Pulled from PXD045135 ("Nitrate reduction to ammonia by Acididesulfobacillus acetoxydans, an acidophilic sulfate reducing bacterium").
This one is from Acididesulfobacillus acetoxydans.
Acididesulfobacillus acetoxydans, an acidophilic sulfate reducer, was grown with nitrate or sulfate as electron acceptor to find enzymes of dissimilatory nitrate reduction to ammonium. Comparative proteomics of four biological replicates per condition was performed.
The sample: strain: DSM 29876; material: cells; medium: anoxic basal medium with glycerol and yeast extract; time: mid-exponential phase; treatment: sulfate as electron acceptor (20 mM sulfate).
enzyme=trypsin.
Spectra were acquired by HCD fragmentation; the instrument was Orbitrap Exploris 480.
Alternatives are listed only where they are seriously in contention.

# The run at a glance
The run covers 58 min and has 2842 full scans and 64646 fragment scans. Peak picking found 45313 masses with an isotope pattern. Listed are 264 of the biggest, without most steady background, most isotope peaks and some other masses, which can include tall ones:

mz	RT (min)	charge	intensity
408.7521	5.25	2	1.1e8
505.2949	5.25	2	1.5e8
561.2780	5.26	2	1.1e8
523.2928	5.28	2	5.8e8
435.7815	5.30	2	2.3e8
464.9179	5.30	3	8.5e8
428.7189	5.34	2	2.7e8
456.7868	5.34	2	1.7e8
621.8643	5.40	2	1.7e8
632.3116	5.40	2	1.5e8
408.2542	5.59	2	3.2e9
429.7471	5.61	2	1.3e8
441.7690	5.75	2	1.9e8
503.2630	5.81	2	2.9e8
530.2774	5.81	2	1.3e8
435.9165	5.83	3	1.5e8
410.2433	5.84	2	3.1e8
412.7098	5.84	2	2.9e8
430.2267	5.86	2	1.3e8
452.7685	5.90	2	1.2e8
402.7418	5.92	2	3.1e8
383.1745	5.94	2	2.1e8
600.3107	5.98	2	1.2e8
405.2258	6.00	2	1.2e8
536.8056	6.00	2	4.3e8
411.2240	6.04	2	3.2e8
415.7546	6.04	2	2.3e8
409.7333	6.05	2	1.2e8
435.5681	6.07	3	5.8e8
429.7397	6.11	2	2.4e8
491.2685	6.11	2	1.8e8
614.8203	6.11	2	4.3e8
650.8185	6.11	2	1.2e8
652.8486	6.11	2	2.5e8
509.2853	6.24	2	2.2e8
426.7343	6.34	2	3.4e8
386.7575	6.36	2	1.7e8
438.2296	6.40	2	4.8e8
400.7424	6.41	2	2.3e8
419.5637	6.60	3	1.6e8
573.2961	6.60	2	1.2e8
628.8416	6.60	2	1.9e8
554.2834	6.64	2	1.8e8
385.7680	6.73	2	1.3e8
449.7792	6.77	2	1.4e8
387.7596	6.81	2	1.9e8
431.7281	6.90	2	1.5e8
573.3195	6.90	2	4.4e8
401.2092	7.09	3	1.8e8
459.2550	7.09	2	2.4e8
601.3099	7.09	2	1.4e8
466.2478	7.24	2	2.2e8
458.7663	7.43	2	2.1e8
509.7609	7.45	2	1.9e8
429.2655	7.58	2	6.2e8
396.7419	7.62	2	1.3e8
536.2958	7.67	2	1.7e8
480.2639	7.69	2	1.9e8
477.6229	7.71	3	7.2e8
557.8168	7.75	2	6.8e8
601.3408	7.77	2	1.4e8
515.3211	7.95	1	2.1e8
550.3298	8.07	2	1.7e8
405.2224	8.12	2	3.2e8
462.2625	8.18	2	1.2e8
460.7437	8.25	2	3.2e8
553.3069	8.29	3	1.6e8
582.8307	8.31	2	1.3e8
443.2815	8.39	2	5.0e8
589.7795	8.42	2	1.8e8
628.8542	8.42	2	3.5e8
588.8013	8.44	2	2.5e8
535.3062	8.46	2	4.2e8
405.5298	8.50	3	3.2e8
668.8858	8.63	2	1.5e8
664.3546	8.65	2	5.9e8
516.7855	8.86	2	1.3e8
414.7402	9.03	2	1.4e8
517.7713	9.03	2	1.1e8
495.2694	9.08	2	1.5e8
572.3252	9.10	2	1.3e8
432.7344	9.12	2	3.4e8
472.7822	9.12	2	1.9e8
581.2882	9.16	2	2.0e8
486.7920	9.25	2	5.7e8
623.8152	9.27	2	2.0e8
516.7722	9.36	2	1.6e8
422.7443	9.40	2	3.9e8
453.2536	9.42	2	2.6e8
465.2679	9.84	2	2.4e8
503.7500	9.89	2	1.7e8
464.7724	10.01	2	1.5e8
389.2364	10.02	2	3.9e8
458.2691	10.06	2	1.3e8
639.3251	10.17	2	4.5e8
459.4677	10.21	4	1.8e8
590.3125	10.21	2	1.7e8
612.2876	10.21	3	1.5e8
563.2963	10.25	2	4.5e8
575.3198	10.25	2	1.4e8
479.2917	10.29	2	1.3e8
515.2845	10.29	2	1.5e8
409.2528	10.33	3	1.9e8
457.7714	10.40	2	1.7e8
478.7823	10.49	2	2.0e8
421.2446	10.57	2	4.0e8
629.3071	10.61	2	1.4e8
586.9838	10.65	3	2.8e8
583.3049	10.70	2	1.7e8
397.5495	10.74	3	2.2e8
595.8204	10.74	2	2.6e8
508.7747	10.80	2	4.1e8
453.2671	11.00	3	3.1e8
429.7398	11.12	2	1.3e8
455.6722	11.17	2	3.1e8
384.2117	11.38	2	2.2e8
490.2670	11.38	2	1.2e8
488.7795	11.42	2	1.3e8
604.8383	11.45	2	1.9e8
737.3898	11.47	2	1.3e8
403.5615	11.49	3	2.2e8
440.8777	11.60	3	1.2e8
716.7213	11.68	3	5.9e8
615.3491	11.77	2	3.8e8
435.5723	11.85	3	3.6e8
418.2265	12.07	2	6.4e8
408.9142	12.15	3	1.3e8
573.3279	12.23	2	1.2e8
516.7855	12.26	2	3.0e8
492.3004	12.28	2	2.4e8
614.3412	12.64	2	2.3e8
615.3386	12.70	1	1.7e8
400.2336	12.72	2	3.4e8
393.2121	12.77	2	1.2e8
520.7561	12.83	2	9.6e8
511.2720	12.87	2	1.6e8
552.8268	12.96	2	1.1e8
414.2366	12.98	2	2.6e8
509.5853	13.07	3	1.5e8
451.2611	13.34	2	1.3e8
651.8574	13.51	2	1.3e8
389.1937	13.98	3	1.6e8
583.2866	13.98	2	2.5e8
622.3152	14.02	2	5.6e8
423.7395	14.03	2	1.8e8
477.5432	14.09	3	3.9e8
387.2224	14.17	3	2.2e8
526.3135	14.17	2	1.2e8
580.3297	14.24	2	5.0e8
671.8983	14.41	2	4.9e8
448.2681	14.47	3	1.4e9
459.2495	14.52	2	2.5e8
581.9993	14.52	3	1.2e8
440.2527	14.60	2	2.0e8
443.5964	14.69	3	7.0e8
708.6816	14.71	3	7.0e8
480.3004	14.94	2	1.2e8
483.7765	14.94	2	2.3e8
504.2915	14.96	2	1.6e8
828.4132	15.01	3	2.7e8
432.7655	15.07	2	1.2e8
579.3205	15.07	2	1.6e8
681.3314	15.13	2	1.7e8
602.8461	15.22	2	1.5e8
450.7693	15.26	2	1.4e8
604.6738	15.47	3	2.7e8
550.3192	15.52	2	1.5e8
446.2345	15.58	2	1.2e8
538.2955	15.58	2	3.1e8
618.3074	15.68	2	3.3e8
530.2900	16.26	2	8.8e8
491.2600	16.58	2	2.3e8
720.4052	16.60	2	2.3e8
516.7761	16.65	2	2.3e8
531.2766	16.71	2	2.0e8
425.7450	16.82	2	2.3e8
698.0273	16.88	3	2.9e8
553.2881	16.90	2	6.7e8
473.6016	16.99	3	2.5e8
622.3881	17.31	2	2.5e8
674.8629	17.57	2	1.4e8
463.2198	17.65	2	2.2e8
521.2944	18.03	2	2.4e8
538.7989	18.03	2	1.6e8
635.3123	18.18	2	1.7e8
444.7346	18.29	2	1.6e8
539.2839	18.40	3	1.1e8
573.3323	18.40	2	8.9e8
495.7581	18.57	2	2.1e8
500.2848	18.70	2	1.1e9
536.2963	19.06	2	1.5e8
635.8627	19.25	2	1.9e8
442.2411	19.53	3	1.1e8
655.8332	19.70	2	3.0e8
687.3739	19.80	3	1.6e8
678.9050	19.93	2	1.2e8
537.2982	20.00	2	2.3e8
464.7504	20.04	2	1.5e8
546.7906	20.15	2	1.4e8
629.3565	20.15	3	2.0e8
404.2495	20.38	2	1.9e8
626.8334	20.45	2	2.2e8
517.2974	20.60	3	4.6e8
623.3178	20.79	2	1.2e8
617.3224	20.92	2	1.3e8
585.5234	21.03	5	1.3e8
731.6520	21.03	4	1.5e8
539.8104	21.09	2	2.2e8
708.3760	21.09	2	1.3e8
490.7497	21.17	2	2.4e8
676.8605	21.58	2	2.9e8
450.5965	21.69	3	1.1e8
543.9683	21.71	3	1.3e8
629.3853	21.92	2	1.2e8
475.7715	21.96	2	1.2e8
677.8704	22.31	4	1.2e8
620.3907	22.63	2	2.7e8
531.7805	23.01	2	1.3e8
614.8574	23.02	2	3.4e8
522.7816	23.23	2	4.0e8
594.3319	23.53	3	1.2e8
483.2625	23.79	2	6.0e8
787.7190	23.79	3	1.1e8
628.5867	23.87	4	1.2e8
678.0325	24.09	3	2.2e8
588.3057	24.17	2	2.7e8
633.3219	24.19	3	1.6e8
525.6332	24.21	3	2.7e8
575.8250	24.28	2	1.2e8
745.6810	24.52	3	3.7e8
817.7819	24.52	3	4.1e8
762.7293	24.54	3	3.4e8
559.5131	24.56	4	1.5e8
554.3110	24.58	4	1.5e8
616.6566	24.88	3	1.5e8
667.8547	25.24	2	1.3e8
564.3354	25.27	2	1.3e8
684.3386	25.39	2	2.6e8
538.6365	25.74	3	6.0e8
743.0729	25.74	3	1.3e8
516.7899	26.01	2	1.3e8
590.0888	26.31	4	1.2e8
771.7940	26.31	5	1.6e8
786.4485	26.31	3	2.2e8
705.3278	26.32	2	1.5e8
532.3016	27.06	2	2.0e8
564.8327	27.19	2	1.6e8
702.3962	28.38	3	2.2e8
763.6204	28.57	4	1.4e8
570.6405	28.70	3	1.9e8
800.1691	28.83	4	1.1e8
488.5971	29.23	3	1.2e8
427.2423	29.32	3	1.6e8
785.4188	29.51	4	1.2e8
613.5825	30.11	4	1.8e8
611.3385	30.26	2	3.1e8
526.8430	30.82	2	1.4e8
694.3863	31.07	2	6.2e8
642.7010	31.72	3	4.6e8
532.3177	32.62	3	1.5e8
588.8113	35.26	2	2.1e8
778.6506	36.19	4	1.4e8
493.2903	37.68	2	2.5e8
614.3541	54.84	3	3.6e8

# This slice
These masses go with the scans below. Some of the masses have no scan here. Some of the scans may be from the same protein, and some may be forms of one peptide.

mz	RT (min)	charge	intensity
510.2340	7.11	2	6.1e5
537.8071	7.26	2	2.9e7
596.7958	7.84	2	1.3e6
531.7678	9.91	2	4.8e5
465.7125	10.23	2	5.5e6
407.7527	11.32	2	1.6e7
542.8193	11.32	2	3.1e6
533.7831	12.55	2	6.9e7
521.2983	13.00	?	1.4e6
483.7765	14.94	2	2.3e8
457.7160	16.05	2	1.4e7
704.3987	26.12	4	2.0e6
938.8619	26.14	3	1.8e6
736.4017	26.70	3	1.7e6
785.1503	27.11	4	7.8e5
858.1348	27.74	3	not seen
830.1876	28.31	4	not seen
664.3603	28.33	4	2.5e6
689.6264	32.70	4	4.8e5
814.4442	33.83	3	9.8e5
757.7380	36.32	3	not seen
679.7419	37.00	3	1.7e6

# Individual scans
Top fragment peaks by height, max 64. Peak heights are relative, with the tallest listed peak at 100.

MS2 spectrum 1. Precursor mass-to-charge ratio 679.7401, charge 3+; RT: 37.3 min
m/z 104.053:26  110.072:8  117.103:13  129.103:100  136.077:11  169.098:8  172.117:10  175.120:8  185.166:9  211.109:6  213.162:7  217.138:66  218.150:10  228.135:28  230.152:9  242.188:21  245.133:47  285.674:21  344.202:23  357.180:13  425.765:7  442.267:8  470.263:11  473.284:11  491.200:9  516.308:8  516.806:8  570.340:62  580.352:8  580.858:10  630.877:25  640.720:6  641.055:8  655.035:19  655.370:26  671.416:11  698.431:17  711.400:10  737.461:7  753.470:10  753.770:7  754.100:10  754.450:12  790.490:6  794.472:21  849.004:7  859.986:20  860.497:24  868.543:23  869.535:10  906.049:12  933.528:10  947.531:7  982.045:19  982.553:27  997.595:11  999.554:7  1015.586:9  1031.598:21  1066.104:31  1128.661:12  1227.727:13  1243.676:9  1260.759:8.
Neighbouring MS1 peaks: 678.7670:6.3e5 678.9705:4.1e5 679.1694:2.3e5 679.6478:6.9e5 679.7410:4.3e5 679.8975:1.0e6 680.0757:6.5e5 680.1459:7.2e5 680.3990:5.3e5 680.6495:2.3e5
Shortlist:
1. VQLENLIVLDQLKLAEAK | 0.90
Protein: Large ribosomal subunit protein uL4 (rplD, A0A8S0WEH9)
Interpreted peaks: y2 (218.15), y9 (1015.59), y10 (1128.66), y11 (1227.73), y15²⁺ (849.00), b2 (228.14), b4 (470.26), y1-H2O (129.10), y8-NH3²⁺ (442.27), b2-NH3 (211.11)
Likely interfering peptide: MLVLKPAPFMDIVTKYGIKPGAVAR [z=4] - y1 (175.12), b2 (245.13), b3 (344.20), y5 (473.28), y6 (570.34), y7 (698.43), b7 (753.47), y9 (868.54), b9 (997.60), y10 (1031.60)

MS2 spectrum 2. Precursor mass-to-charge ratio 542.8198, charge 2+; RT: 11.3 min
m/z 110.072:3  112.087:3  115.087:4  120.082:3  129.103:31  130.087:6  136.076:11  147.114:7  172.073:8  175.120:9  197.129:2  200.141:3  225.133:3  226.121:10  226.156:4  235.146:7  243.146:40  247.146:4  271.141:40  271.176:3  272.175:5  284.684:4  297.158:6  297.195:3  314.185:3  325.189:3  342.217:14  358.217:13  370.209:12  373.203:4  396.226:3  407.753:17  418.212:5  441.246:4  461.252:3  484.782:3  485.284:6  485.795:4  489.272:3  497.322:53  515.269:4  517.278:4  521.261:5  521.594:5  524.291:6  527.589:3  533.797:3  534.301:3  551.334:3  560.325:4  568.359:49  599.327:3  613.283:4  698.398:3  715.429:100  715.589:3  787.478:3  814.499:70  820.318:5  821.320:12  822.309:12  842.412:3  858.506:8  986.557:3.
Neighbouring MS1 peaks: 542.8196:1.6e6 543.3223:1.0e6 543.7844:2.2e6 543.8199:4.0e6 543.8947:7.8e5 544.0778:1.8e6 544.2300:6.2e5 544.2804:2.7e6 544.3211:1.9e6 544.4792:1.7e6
Shortlist:
1. GGGVVFAPKPR | 0.99
Protein: Large ribosomal subunit protein uL4 (rplD, A0A8S0WEH9)
Interpreted peaks: y1 (175.12), y2 (272.18), y4 (497.32), y5 (568.36), y5²⁺ (284.68), y6 (715.43), y6²⁺ (358.22), y7 (814.50), y7²⁺ (407.75), y9²⁺ (485.80), b3 (172.07), b4 (271.14), b5 (370.21), b6 (517.28), y5-NH3 (551.33), y6-NH3 (698.40), a4 (243.15), a5 (342.22), parent-NH3²⁺ (534.30), PK internal (226.16), VF internal (247.15), APK internal (297.20), imm R-NH3 (112.09), imm F (120.08)

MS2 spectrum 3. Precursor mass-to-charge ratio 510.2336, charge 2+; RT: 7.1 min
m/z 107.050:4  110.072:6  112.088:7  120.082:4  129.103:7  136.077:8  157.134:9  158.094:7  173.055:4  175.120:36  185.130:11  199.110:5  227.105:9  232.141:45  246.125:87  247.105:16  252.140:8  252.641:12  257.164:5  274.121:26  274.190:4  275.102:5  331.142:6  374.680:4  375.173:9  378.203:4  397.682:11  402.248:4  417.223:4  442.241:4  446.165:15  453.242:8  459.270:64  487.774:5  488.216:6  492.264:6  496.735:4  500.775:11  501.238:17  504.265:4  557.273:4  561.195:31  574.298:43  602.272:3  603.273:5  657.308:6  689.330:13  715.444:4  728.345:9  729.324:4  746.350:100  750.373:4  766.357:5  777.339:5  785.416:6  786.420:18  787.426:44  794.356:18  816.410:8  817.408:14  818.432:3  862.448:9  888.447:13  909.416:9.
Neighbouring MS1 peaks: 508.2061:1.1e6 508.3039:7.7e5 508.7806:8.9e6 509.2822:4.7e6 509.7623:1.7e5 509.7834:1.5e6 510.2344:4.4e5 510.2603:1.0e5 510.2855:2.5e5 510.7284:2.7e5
Shortlist: not identified

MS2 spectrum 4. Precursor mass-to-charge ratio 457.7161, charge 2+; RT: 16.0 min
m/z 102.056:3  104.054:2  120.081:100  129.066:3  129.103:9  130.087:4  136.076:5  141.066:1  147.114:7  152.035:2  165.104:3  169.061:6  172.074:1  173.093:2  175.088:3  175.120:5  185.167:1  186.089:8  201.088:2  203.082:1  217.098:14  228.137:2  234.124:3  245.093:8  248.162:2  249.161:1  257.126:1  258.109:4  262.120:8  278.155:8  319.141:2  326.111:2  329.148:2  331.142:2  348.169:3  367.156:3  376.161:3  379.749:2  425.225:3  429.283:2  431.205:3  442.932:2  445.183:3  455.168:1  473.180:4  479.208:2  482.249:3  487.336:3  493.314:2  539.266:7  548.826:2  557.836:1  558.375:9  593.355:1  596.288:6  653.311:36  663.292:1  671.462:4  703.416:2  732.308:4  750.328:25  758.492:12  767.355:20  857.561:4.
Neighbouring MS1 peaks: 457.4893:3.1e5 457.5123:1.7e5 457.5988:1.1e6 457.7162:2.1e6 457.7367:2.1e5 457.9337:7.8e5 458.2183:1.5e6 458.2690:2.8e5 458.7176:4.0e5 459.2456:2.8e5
Shortlist:
1. FNGGGGFMK | 0.99
Protein: Bacterial capsule synthesis protein PGA_cap YfkN (DEACI_0585, A0A8S0WNU7)
Interpreted peaks: y1 (147.11), y2 (278.16), y3 (425.23), y4 (482.25), y5 (539.27), y6 (596.29), y7 (653.31), y8 (767.36), b2 (262.12), b3 (319.14), b4 (376.16), y1-H2O (129.10), y1-NH3 (130.09), y8-NH3 (750.33), b2-NH3 (245.09), b6-NH3 (473.18), a2 (234.12), a4 (348.17), NG internal (172.07), imm M (104.05), imm F (120.08)
Likely interfering peptide: GQAEGAVSIAAIKR [z=3] - y1 (175.12), b2 (186.09), b3 (257.13), y4 (487.34), y5 (558.38), y6 (671.46), y7 (758.49), y8 (857.56)

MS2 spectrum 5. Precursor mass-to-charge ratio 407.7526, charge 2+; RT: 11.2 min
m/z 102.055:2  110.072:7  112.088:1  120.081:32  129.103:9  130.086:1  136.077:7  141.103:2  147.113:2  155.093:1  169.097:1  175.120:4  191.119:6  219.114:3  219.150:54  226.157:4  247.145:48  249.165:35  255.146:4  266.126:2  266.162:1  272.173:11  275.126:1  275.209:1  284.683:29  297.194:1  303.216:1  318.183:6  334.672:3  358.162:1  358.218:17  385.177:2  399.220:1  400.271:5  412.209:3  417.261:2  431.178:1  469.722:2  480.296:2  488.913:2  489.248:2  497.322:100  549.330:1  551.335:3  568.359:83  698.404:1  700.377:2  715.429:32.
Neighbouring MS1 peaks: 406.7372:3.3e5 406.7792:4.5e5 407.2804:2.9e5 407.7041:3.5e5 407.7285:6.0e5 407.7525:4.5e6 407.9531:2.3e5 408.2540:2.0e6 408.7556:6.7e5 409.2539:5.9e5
Relative to scan 2, this peptide measures about 270.13 Da lighter. The two peak together, so the shorter may have broken off the longer in the ion source. The peaks in common include that scan's y1, y2, y4, y5, y5²⁺, y6 and y6²⁺. Shifted by that mass: that scan's b6 to 247.15 (b2 here).
Shortlist:
1. VFAPKPR | 0.99
Protein: Large ribosomal subunit protein uL4 (rplD, A0A8S0WEH9)
Interpreted peaks: y1 (175.12), y2 (272.17), y3 (400.27), y4 (497.32), y4²⁺ (249.17), y5 (568.36), y5²⁺ (284.68), y6 (715.43), y6²⁺ (358.22), b2 (247.15), b3 (318.18), y2-NH3 (255.15), y4-NH3 (480.30), y5-NH3 (551.34), y6-NH3 (698.40), a2 (219.15), AP-CO internal (141.10), AP internal (169.10), FA-CO internal (191.12), FA internal (219.11), PK internal (226.16), APK internal (297.19), imm R-NH3 (112.09), imm F (120.08)

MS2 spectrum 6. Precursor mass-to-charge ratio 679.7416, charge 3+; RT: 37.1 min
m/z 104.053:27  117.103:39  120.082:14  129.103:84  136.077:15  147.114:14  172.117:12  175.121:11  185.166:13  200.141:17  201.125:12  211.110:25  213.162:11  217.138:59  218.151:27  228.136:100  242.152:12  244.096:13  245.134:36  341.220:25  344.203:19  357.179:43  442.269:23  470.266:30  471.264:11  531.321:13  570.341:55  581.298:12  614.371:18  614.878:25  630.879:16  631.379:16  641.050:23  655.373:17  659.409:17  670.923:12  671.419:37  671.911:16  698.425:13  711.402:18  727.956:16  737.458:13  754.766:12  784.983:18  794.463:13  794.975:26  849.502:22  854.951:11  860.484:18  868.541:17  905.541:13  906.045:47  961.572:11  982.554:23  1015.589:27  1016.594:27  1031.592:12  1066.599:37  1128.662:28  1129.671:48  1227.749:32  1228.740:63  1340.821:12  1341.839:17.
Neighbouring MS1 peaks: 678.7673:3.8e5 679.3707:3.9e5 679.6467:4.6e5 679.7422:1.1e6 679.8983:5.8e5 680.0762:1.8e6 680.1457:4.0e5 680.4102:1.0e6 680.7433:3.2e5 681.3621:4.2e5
The same precursor as scan 1 and at about the same time. Recurring here: scan 1's b2, b4, y2, y9, y10 and y11.
Shortlist:
1. VQLENLIVLDQLKLAEAK | 0.99
Protein: Large ribosomal subunit protein uL4 (rplD, A0A8S0WEH9)
Interpreted peaks: y1 (147.11), y2 (218.15), y5 (531.32), y6 (659.41), y9 (1015.59), y10 (1128.66), y11 (1227.75), y11²⁺ (614.37), y12 (1340.82), y12²⁺ (670.92), y16²⁺ (905.54), b2 (228.14), b3 (341.22), b4 (470.27), y1-H2O (129.10), y2-NH3 (201.13), y8-NH3²⁺ (442.27), b2-NH3 (211.11), a2 (200.14), LEN internal (357.18), y11²⁺ 13C (614.88), y9 13C (1016.59)

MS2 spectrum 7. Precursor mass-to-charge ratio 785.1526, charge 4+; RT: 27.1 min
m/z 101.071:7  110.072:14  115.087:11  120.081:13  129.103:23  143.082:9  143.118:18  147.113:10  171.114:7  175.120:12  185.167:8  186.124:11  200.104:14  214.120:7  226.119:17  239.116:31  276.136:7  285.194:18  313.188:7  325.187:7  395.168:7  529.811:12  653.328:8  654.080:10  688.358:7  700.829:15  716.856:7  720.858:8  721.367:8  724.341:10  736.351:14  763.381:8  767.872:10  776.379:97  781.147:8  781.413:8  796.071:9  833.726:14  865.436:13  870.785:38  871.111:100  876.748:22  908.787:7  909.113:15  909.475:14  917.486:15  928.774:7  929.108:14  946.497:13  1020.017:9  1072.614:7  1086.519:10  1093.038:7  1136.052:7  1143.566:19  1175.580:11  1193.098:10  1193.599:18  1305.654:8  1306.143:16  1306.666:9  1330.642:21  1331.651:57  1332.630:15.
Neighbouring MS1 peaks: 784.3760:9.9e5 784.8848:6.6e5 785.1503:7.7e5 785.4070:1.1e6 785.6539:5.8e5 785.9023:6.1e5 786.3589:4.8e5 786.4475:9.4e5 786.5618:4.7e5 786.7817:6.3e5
Shortlist:
1. AAGITNPQVTFDSAKQYGDDGQVRNLMIK | 0.90
Protein: Bacterial capsule synthesis protein PGA_cap YfkN (DEACI_0585, A0A8S0WNU7)
Interpreted peaks: y1 (147.11), y9²⁺ (529.81), y19²⁺ (1093.04), y20²⁺ (1143.57), y21²⁺ (1193.10), y23²⁺ (1305.65), y24³⁺ (908.79), b2 (143.08), b3 (200.10), b4 (313.19), y1-H2O (129.10), y16-H2O²⁺ (909.48), a2 (115.09), a4 (285.19), imm Q (101.07), imm F (120.08), y21²⁺ 13C (1193.60)

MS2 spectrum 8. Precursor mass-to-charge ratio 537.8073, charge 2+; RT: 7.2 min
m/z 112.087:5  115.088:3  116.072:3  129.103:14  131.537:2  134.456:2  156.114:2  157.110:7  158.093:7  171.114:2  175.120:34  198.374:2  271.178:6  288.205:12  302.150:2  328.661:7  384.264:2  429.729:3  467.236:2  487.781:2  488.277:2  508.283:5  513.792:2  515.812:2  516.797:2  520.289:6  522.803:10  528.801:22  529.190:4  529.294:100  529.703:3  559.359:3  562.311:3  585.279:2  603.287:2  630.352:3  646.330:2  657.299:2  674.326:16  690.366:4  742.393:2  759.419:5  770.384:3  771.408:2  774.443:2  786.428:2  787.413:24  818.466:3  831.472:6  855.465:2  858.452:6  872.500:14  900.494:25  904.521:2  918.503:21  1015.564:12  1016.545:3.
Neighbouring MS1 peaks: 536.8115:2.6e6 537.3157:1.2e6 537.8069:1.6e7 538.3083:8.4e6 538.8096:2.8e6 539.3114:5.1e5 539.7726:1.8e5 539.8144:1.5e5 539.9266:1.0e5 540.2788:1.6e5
Shortlist:
1. RSGSQSALLR | 0.99
Protein: Large ribosomal subunit protein uL4 (rplD, A0A8S0WEH9)
Interpreted peaks: y1 (175.12), y2 (288.21), y5 (559.36), y7 (774.44), y8 (831.47), y9 (918.50), b6 (603.29), b6²⁺ (302.15), b7 (674.33), b8 (787.41), b9 (900.49), y1-H2O (157.11), y1-NH3 (158.09), y2-NH3 (271.18), y3-NH3 (384.26), b6-H2O (585.28), b7-NH3 (657.30), b7-H2O²⁺ (328.66), b8-NH3 (770.38), a7 (646.33), a8 (759.42), a9 (872.50), parent-H2O²⁺ (528.80), parent-NH3²⁺ (529.29), imm R-NH3 (112.09)

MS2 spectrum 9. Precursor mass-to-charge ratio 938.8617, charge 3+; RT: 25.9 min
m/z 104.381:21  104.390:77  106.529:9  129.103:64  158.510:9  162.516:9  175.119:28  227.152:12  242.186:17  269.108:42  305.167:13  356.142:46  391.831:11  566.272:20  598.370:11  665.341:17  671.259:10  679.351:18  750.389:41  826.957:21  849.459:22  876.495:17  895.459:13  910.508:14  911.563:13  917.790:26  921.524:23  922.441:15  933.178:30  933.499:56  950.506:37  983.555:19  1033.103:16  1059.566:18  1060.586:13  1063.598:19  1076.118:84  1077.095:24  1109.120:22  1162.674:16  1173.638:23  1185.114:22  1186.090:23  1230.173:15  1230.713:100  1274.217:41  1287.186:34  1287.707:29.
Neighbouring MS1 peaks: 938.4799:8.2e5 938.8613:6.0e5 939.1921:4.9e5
Shortlist:
1. IKNLEVN(deam)GKPVKDTDVLTVAINNYR | 0.85
2. something else | 0.15
Protein: Bacterial capsule synthesis protein PGA_cap YfkN (DEACI_0585, A0A8S0WNU7)
Interpreted peaks: y1 (175.12), y4 (566.27), y5 (679.35), y6 (750.39), y7 (849.46), y8 (950.51), y9 (1063.60), y10 (1162.67), y19²⁺ (1059.57), y21²⁺ (1173.64), y22²⁺ (1230.17), y23²⁺ (1287.19), b2 (242.19), b15²⁺ (826.96), b16²⁺ (876.50), b18²⁺ (983.56), parent-NH3³⁺ (933.18)

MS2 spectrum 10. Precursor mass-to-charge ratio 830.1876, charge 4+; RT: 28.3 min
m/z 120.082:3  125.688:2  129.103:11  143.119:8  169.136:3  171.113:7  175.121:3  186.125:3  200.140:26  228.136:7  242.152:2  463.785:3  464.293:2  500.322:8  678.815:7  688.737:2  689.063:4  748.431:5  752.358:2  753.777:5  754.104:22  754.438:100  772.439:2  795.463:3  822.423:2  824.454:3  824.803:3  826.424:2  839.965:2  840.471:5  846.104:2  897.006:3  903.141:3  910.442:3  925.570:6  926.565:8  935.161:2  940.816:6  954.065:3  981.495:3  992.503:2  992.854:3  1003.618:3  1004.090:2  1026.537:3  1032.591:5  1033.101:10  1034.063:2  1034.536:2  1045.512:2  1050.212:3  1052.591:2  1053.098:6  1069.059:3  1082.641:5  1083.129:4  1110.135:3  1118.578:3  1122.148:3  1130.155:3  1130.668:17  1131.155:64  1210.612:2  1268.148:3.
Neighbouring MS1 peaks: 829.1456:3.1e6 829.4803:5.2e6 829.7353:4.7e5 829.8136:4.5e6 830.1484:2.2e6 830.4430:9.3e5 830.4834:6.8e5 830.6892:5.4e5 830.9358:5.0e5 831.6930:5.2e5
Shortlist:
1. AVATGVNGIDAIVAGHTHALFGQHTYTDPAGKK | 0.60
2. something else | 0.40
Protein: Bacterial capsule synthesis protein PGA_cap YfkN (DEACI_0585, A0A8S0WNU7), if the peptide is right
Interpreted peaks: y5 (500.32), y21²⁺ (1118.58), y24²⁺ (1268.15), y29³⁺ (992.50), b2 (171.11), b3 (242.15), y1-H2O (129.10), a2 (143.12), imm F (120.08)

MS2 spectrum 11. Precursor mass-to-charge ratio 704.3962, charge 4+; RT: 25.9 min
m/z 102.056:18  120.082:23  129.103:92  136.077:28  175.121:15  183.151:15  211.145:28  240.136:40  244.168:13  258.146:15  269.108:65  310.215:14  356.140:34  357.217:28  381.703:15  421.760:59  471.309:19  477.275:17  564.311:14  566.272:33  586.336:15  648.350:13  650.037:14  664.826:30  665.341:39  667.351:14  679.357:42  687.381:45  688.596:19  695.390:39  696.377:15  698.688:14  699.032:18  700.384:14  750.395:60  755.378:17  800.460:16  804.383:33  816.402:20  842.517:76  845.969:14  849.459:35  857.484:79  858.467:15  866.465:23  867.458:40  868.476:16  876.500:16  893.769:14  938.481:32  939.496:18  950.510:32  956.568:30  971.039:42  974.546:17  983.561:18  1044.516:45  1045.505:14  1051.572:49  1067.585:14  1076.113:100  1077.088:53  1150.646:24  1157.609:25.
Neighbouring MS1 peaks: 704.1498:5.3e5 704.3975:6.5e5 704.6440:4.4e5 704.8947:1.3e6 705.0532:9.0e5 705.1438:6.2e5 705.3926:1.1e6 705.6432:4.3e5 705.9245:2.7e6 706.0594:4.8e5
Shortlist:
1. IKN(deam)LEVNGKPVKDTDVLTVAINNYR | 0.45
2. IKNLEVN(deam)GKPVKDTDVLTVAINNYR | 0.35
3. something else | 0.20
Protein: Bacterial capsule synthesis protein PGA_cap YfkN (DEACI_0585, A0A8S0WNU7)
Interpreted peaks for the leading candidate: y1 (175.12), y4 (566.27), y5 (679.36), y6 (750.40), y7 (849.46), y8 (950.51), y23³⁺ (858.47), b3 (357.22), b18²⁺ (983.56), b18-H2O²⁺ (974.55), imm E (102.06), imm Y (136.08)

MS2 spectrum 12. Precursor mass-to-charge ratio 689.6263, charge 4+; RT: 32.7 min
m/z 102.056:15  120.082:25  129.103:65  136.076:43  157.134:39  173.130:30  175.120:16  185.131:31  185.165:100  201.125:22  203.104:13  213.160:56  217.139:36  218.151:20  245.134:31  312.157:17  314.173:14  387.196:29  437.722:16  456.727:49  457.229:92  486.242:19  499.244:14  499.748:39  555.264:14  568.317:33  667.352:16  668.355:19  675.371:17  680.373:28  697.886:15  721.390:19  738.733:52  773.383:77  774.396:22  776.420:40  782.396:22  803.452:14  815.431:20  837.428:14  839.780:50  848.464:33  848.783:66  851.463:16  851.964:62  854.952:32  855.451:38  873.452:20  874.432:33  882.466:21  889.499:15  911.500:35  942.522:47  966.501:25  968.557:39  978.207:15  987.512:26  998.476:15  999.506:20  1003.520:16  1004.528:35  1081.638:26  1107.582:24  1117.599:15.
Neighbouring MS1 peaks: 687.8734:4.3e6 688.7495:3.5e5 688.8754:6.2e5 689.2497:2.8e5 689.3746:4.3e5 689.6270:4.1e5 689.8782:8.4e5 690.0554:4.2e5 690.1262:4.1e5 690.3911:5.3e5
Shortlist:
1. VIVTEPGKWAQDVSQIDLTVSRDAK | 0.90
Protein: Bacterial capsule synthesis protein PGA_cap YfkN (DEACI_0585, A0A8S0WNU7)
Interpreted peaks: y2 (218.15), y6 (675.37), y7 (776.42), y8 (889.50), y9 (1004.53), y10 (1117.60), y16²⁺ (873.45), y17²⁺ (966.50), y20²⁺ (1107.58), y20³⁺ (738.73), y22³⁺ (815.43), b2 (213.16), y1-H2O (129.10), y2-NH3 (201.13), y9-NH3 (987.51), a2 (185.17), PGKWAQ internal (668.36), imm E (102.06)

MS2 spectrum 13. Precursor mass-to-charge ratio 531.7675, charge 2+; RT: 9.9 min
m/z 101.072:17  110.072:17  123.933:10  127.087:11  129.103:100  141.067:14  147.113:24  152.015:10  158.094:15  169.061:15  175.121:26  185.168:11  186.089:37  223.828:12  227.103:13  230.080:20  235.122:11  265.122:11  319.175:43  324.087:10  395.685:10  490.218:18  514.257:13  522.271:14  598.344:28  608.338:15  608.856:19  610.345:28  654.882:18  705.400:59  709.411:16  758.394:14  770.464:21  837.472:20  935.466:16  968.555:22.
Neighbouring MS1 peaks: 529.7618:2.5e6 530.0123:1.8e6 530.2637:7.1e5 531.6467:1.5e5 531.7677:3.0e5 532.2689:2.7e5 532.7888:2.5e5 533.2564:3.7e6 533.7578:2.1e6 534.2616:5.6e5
Shortlist:
1. NDQPLYNAK | 0.98
Protein: Bacterial capsule synthesis protein PGA_cap YfkN (DEACI_0585, A0A8S0WNU7)
Interpreted peaks: y1 (147.11), y5 (608.34), y6 (705.40), b2 (230.08), y1-H2O (129.10), imm Q (101.07)

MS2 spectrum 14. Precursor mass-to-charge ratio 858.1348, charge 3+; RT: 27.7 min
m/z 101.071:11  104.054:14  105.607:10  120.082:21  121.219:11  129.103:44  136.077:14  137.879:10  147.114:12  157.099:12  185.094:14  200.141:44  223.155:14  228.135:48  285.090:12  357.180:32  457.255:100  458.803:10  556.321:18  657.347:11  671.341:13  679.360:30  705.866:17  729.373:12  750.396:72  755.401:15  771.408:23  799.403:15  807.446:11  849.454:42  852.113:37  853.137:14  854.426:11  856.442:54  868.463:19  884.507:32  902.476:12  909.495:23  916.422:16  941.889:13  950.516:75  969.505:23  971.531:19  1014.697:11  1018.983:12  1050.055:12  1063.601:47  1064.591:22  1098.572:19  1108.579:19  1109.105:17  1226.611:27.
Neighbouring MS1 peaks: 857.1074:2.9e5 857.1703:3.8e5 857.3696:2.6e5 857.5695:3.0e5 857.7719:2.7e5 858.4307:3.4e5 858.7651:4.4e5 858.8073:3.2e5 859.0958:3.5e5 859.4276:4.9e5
Compared with scan 9, the neutral mass is about 242.18 Da lighter. The peaks in common include that scan's y5, y6, y7, y8 and y9. Moved by the same mass, divided by the ion's charge: that scan's b15²⁺ to 705.87 (b13²⁺ here).
Shortlist:
1. NLEVNGKPVKDTDVLTVAINNYR | 0.90
Protein: Bacterial capsule synthesis protein PGA_cap YfkN (DEACI_0585, A0A8S0WNU7)
Interpreted peaks: y5 (679.36), y6 (750.40), y7 (849.45), y8 (950.52), y9 (1063.60), y16²⁺ (909.50), b2 (228.14), b3 (357.18), b7 (755.40), b13²⁺ (705.87), y19-H2O²⁺ (1050.06), b21-H2O²⁺ (1109.11), a2 (200.14), parent-H2O³⁺ (852.11), imm Y (136.08)

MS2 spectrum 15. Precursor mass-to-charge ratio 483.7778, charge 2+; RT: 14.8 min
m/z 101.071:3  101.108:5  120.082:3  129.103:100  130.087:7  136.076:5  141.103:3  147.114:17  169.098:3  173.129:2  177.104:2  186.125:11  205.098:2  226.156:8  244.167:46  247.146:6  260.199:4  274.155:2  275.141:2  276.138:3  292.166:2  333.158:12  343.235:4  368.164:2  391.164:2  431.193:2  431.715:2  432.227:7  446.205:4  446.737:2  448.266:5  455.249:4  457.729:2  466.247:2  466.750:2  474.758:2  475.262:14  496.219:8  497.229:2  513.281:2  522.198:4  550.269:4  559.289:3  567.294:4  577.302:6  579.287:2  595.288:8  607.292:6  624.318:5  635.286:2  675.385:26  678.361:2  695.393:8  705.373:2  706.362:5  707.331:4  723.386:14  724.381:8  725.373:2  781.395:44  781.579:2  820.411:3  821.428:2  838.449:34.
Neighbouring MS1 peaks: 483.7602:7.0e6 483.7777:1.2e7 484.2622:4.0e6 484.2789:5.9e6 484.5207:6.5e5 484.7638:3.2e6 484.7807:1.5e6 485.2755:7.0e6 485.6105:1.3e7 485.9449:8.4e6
Shortlist:
1. KYGFQVPK | 0.99
Protein: Large ribosomal subunit protein uL4 (rplD, A0A8S0WEH9)
Interpreted peaks: y1 (147.11), y2 (244.17), y3 (343.24), y6 (675.39), y7 (838.45), b2 (292.17), b5 (624.32), b6 (723.39), y1-H2O (129.10), y1-NH3 (130.09), y2-H2O (226.16), y7-NH3 (821.43), b2-H2O (274.16), b2-NH3 (275.14), b5-NH3 (607.29), b6-H2O (705.37), b6-NH3 (706.36), a1 (101.11), a6 (695.39), parent-NH3²⁺ (475.26), GFQ internal (333.16), YGF internal (368.16), GFQV internal (432.23), YGFQ internal (496.22), imm Q (101.07), imm F (120.08), imm Y (136.08)

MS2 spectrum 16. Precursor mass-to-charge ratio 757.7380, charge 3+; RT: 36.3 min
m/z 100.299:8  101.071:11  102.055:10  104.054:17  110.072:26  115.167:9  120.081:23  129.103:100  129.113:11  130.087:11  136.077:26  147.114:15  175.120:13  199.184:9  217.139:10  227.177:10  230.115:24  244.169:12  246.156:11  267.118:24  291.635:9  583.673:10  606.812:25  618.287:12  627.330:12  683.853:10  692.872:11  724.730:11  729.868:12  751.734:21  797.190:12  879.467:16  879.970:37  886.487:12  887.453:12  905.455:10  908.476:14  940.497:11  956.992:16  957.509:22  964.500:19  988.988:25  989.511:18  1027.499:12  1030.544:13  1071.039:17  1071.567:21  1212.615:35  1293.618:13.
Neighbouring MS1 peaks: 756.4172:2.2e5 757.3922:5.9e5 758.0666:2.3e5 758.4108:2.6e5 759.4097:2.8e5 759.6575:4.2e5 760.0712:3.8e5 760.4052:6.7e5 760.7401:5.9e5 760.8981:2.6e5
Shortlist:
1. TGALMETLKLPPTLWEQDAR via the M+1 peak | 0.90
Protein: ABC transporter (DEACI_1573, A0A8S0W3F8)
Interpreted peaks: y1 (175.12), y2 (246.16), y5 (618.29), y10 (1212.62), y10²⁺ (606.81), y16²⁺ (964.50), b3 (230.12), parent-NH3³⁺ (751.73), imm Q (101.07), imm E (102.06), imm M (104.05), imm R (129.11)

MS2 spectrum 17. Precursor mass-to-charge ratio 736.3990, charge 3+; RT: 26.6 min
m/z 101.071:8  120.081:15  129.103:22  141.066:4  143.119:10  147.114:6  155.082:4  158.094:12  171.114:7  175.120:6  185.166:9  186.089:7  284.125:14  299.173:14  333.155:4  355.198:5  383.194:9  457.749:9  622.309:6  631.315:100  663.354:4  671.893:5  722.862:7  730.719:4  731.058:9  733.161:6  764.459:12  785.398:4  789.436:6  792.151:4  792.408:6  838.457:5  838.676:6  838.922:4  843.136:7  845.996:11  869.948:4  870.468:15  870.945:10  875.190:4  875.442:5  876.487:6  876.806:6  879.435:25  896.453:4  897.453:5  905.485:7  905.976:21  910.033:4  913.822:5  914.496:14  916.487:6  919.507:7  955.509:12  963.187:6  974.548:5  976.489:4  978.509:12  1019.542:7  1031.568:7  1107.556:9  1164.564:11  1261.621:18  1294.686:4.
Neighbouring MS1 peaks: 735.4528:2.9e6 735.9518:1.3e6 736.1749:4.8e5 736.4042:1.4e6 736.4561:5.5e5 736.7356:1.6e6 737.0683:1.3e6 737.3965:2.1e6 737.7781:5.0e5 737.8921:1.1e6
Shortlist:
1. GIQVAGLTFKYDPGKPTMQR | 0.90
Protein: Bacterial capsule synthesis protein PGA_cap YfkN (DEACI_0585, A0A8S0WNU7)
Interpreted peaks: y1 (175.12), y8 (914.50), y8²⁺ (457.75), y15²⁺ (869.95), y16²⁺ (905.49), b2 (171.11), b3 (299.17), y1-NH3 (158.09), y8-NH3 (897.45), b9-NH3 (870.47), a2 (143.12), parent-NH3³⁺ (730.72), imm Q (101.07), imm F (120.08), parent-NH3³⁺ 13C (731.06)
Likely interfering peptide: LVPGEVSENFNIR [z=2] - y6 (792.41), y7 (879.44), y8 (978.51), y9 (1107.56), y11 (1261.62)

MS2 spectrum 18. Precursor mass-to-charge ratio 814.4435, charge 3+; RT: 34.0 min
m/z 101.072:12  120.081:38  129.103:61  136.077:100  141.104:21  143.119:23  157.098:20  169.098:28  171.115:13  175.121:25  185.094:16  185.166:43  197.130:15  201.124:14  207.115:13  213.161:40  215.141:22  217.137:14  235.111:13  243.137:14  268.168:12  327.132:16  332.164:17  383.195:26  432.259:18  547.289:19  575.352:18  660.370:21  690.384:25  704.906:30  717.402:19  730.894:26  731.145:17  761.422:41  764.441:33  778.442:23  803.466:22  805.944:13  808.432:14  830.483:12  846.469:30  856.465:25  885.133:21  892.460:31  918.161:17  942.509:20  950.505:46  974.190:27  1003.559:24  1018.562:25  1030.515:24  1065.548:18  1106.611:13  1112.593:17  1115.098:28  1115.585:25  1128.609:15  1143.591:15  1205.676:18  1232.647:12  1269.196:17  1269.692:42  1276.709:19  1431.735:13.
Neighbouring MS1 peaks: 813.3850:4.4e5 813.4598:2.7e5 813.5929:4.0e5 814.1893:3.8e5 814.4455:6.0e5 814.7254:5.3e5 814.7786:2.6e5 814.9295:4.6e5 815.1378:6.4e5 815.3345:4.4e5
Shortlist:
1. VIVTEPGKWAQDVSQIDLTVSR | 0.90
Protein: Bacterial capsule synthesis protein PGA_cap YfkN (DEACI_0585, A0A8S0WNU7)
Interpreted peaks: y1 (175.12), y5 (575.35), y6 (690.38), y7 (803.47), y9 (1018.56), y11 (1232.65), y13 (1431.74), y17²⁺ (950.51), y19²⁺ (1065.55), y20²⁺ (1115.10), b2 (213.16), a2 (185.17), parent-H2O³⁺ (808.43), imm Q (101.07)

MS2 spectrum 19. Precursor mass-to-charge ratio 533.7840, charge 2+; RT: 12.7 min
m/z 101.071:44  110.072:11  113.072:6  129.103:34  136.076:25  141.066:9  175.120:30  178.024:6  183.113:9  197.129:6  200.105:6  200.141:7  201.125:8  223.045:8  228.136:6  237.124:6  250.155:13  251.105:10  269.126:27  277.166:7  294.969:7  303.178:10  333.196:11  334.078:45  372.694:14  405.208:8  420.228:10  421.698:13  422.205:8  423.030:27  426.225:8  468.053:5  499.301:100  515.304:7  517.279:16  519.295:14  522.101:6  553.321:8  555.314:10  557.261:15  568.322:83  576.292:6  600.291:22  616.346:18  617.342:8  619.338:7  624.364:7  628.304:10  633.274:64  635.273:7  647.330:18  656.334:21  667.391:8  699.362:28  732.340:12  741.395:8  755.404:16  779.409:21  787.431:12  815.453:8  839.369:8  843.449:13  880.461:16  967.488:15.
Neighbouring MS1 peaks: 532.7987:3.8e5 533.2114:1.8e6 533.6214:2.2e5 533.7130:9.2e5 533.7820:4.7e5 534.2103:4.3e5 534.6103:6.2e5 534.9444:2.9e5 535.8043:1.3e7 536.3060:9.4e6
Shortlist:
1. VSTYVNEVR | 0.90
Protein: Bacterial capsule synthesis protein PGA_cap YfkN (DEACI_0585, A0A8S0WNU7)
Interpreted peaks: y1 (175.12), y4 (517.28), y5 (616.35), y6 (779.41), y7 (880.46), y8 (967.49), imm Y (136.08)

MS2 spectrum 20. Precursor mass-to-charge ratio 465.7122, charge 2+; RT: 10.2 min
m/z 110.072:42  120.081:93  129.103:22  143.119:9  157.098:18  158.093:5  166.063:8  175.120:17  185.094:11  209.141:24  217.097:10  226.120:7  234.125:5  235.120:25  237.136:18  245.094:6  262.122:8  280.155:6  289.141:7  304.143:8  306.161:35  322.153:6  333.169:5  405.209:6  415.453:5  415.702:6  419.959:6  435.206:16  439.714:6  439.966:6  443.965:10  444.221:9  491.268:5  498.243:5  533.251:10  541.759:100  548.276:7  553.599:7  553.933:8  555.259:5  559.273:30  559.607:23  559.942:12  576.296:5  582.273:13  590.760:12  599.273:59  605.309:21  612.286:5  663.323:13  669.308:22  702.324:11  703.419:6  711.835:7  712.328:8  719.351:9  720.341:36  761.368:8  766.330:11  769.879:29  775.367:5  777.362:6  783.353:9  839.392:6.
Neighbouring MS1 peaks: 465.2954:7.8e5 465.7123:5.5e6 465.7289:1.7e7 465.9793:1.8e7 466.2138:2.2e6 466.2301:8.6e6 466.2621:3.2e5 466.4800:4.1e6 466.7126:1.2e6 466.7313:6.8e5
Against scan 4, this peptide measures about 15.99 Da heavier. Recurring here: that scan's b2. Shifted by that mass: that scan's y4 to 498.24, y5 to 555.26, y6 to 612.29, y7 to 669.31, y8 to 783.35.
Shortlist:
1. FNGGGGFM(ox)K | 0.99
Protein: Bacterial capsule synthesis protein PGA_cap YfkN (DEACI_0585, A0A8S0WNU7)
Interpreted peaks: y4 (498.24), y5 (555.26), y6 (612.29), y7 (669.31), y8 (783.35), b2 (262.12), y1-H2O (129.10), y5-CH4SO (491.27), y7-CH4SO (605.31), y8-CH4SO (719.35), y8-NH3 (766.33), b2-NH3 (245.09), a2 (234.13), imm F (120.08)

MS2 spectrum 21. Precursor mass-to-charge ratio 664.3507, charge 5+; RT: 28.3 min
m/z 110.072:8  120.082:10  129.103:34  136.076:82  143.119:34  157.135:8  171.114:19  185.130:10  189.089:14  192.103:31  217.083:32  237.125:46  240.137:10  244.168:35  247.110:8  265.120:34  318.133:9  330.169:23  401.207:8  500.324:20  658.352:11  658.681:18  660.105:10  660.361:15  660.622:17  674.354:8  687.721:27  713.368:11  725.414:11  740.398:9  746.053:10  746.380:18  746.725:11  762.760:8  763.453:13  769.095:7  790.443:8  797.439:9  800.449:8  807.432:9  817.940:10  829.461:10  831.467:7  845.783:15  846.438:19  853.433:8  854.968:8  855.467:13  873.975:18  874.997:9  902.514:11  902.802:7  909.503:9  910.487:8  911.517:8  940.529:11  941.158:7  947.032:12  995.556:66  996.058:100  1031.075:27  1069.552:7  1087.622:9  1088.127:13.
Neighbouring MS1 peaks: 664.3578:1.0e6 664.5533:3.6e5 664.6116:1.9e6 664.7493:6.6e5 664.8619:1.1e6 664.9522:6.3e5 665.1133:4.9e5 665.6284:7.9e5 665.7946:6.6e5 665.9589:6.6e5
Shortlist:
1. AVATGVNGIDAIVAGHTHALFGQHTYTDPAGKK | 0.60
2. something else | 0.40
Protein: Bacterial capsule synthesis protein PGA_cap YfkN (DEACI_0585, A0A8S0WNU7), if the peptide is right
Interpreted peaks: y5 (500.32), y21³⁺ (746.05), y23³⁺ (807.43), b2 (171.11), y1-H2O (129.10), a2 (143.12), imm H (110.07), imm F (120.08), imm Y (136.08)

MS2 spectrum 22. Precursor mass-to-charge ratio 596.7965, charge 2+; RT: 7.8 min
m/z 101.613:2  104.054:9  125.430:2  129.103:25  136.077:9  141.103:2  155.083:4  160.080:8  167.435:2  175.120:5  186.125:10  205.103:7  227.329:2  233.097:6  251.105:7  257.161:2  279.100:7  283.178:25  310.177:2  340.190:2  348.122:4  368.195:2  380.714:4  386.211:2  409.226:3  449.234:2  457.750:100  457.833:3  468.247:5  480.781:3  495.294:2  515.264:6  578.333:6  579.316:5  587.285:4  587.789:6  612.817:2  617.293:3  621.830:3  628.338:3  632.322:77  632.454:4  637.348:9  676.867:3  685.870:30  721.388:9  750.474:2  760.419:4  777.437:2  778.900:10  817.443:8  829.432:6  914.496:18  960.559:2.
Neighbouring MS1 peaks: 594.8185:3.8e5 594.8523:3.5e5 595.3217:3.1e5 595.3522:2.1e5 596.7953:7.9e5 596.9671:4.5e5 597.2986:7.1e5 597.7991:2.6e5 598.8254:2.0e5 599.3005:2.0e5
Relative to scan 17, this peptide measures about 1014.60 Da lighter. Shared peaks include that scan's y1, y8 and y8²⁺.
Shortlist:
1. YDPGKPTMQR | 0.99
Protein: Bacterial capsule synthesis protein PGA_cap YfkN (DEACI_0585, A0A8S0WNU7)
Interpreted peaks: y1 (175.12), y5 (632.32), y6 (760.42), y6²⁺ (380.71), y7 (817.44), y7²⁺ (409.23), y8 (914.50), y8²⁺ (457.75), y9²⁺ (515.26), b2 (279.10), y8-NH3²⁺ (449.23), a2 (251.11), parent-H2O²⁺ (587.79), PG internal (155.08), GK internal (186.13), TM-CO internal (205.10), TM internal (233.10), PGK internal (283.18), imm M (104.05), imm Y (136.08)

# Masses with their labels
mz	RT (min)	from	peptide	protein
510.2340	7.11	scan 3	not assigned	-
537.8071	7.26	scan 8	RSGSQSALLR	rplD
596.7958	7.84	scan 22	YDPGKPTMQR	Bacterial capsule synthesis protein PGA_cap YfkN (A0A8S0WNU7)
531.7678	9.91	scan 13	NDQPLYNAK	Bacterial capsule synthesis protein PGA_cap YfkN (A0A8S0WNU7)
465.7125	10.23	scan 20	FNGGGGFM(ox)K	Bacterial capsule synthesis protein PGA_cap YfkN (A0A8S0WNU7)
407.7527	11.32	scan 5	VFAPKPR	rplD
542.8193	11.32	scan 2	GGGVVFAPKPR	rplD
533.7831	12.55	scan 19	VSTYVNEVR	Bacterial capsule synthesis protein PGA_cap YfkN (A0A8S0WNU7)
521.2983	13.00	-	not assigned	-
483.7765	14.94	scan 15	KYGFQVPK	rplD
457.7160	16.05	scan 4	FNGGGGFMK	Bacterial capsule synthesis protein PGA_cap YfkN (A0A8S0WNU7)
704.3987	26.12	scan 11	IKN(deam)LEVNGKPVKDTDVLTVAINNYR (site uncertain)	Bacterial capsule synthesis protein PGA_cap YfkN (A0A8S0WNU7)
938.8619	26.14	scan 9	IKNLEVN(deam)GKPVKDTDVLTVAINNYR	Bacterial capsule synthesis protein PGA_cap YfkN (A0A8S0WNU7)
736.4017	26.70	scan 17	GIQVAGLTFKYDPGKPTMQR	Bacterial capsule synthesis protein PGA_cap YfkN (A0A8S0WNU7)
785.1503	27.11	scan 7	AAGITNPQVTFDSAKQYGDDGQVRNLMIK	Bacterial capsule synthesis protein PGA_cap YfkN (A0A8S0WNU7)
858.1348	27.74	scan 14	NLEVNGKPVKDTDVLTVAINNYR	Bacterial capsule synthesis protein PGA_cap YfkN (A0A8S0WNU7)
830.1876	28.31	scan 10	AVATGVNGIDAIVAGHTHALFGQHTYTDPAGKK (uncertain)	Bacterial capsule synthesis protein PGA_cap YfkN (A0A8S0WNU7), if the peptide is right
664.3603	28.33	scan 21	AVATGVNGIDAIVAGHTHALFGQHTYTDPAGKK (uncertain)	Bacterial capsule synthesis protein PGA_cap YfkN (A0A8S0WNU7), if the peptide is right
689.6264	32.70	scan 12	VIVTEPGKWAQDVSQIDLTVSRDAK	Bacterial capsule synthesis protein PGA_cap YfkN (A0A8S0WNU7)
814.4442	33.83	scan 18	VIVTEPGKWAQDVSQIDLTVSR	Bacterial capsule synthesis protein PGA_cap YfkN (A0A8S0WNU7)
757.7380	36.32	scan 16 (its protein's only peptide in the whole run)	TGALMETLKLPPTLWEQDAR via the M+1 peak	ABC transporter (A0A8S0W3F8) (rests on one peptide)
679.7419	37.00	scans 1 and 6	VQLENLIVLDQLKLAEAK	rplD

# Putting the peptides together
- Scans 1, 2, 5, 6, 8 and 15: 5 peptides of Large ribosomal subunit protein uL4 (rplD, A0A8S0WEH9). These scans cover residues 45-54, 85-103 and 118-135 of its 207 residues.
- Scans 4, 7, 9, 11, 12, 13, 14, 17, 18, 19, 20 and 22: 10 peptides of Bacterial capsule synthesis protein PGA_cap YfkN (DEACI_0585, A0A8S0WNU7). These scans cover residues 318-326, 446-465, 574-582, 789-813 and 988-1050 of its 1217 residues. Scans 10 and 21 may belong here too.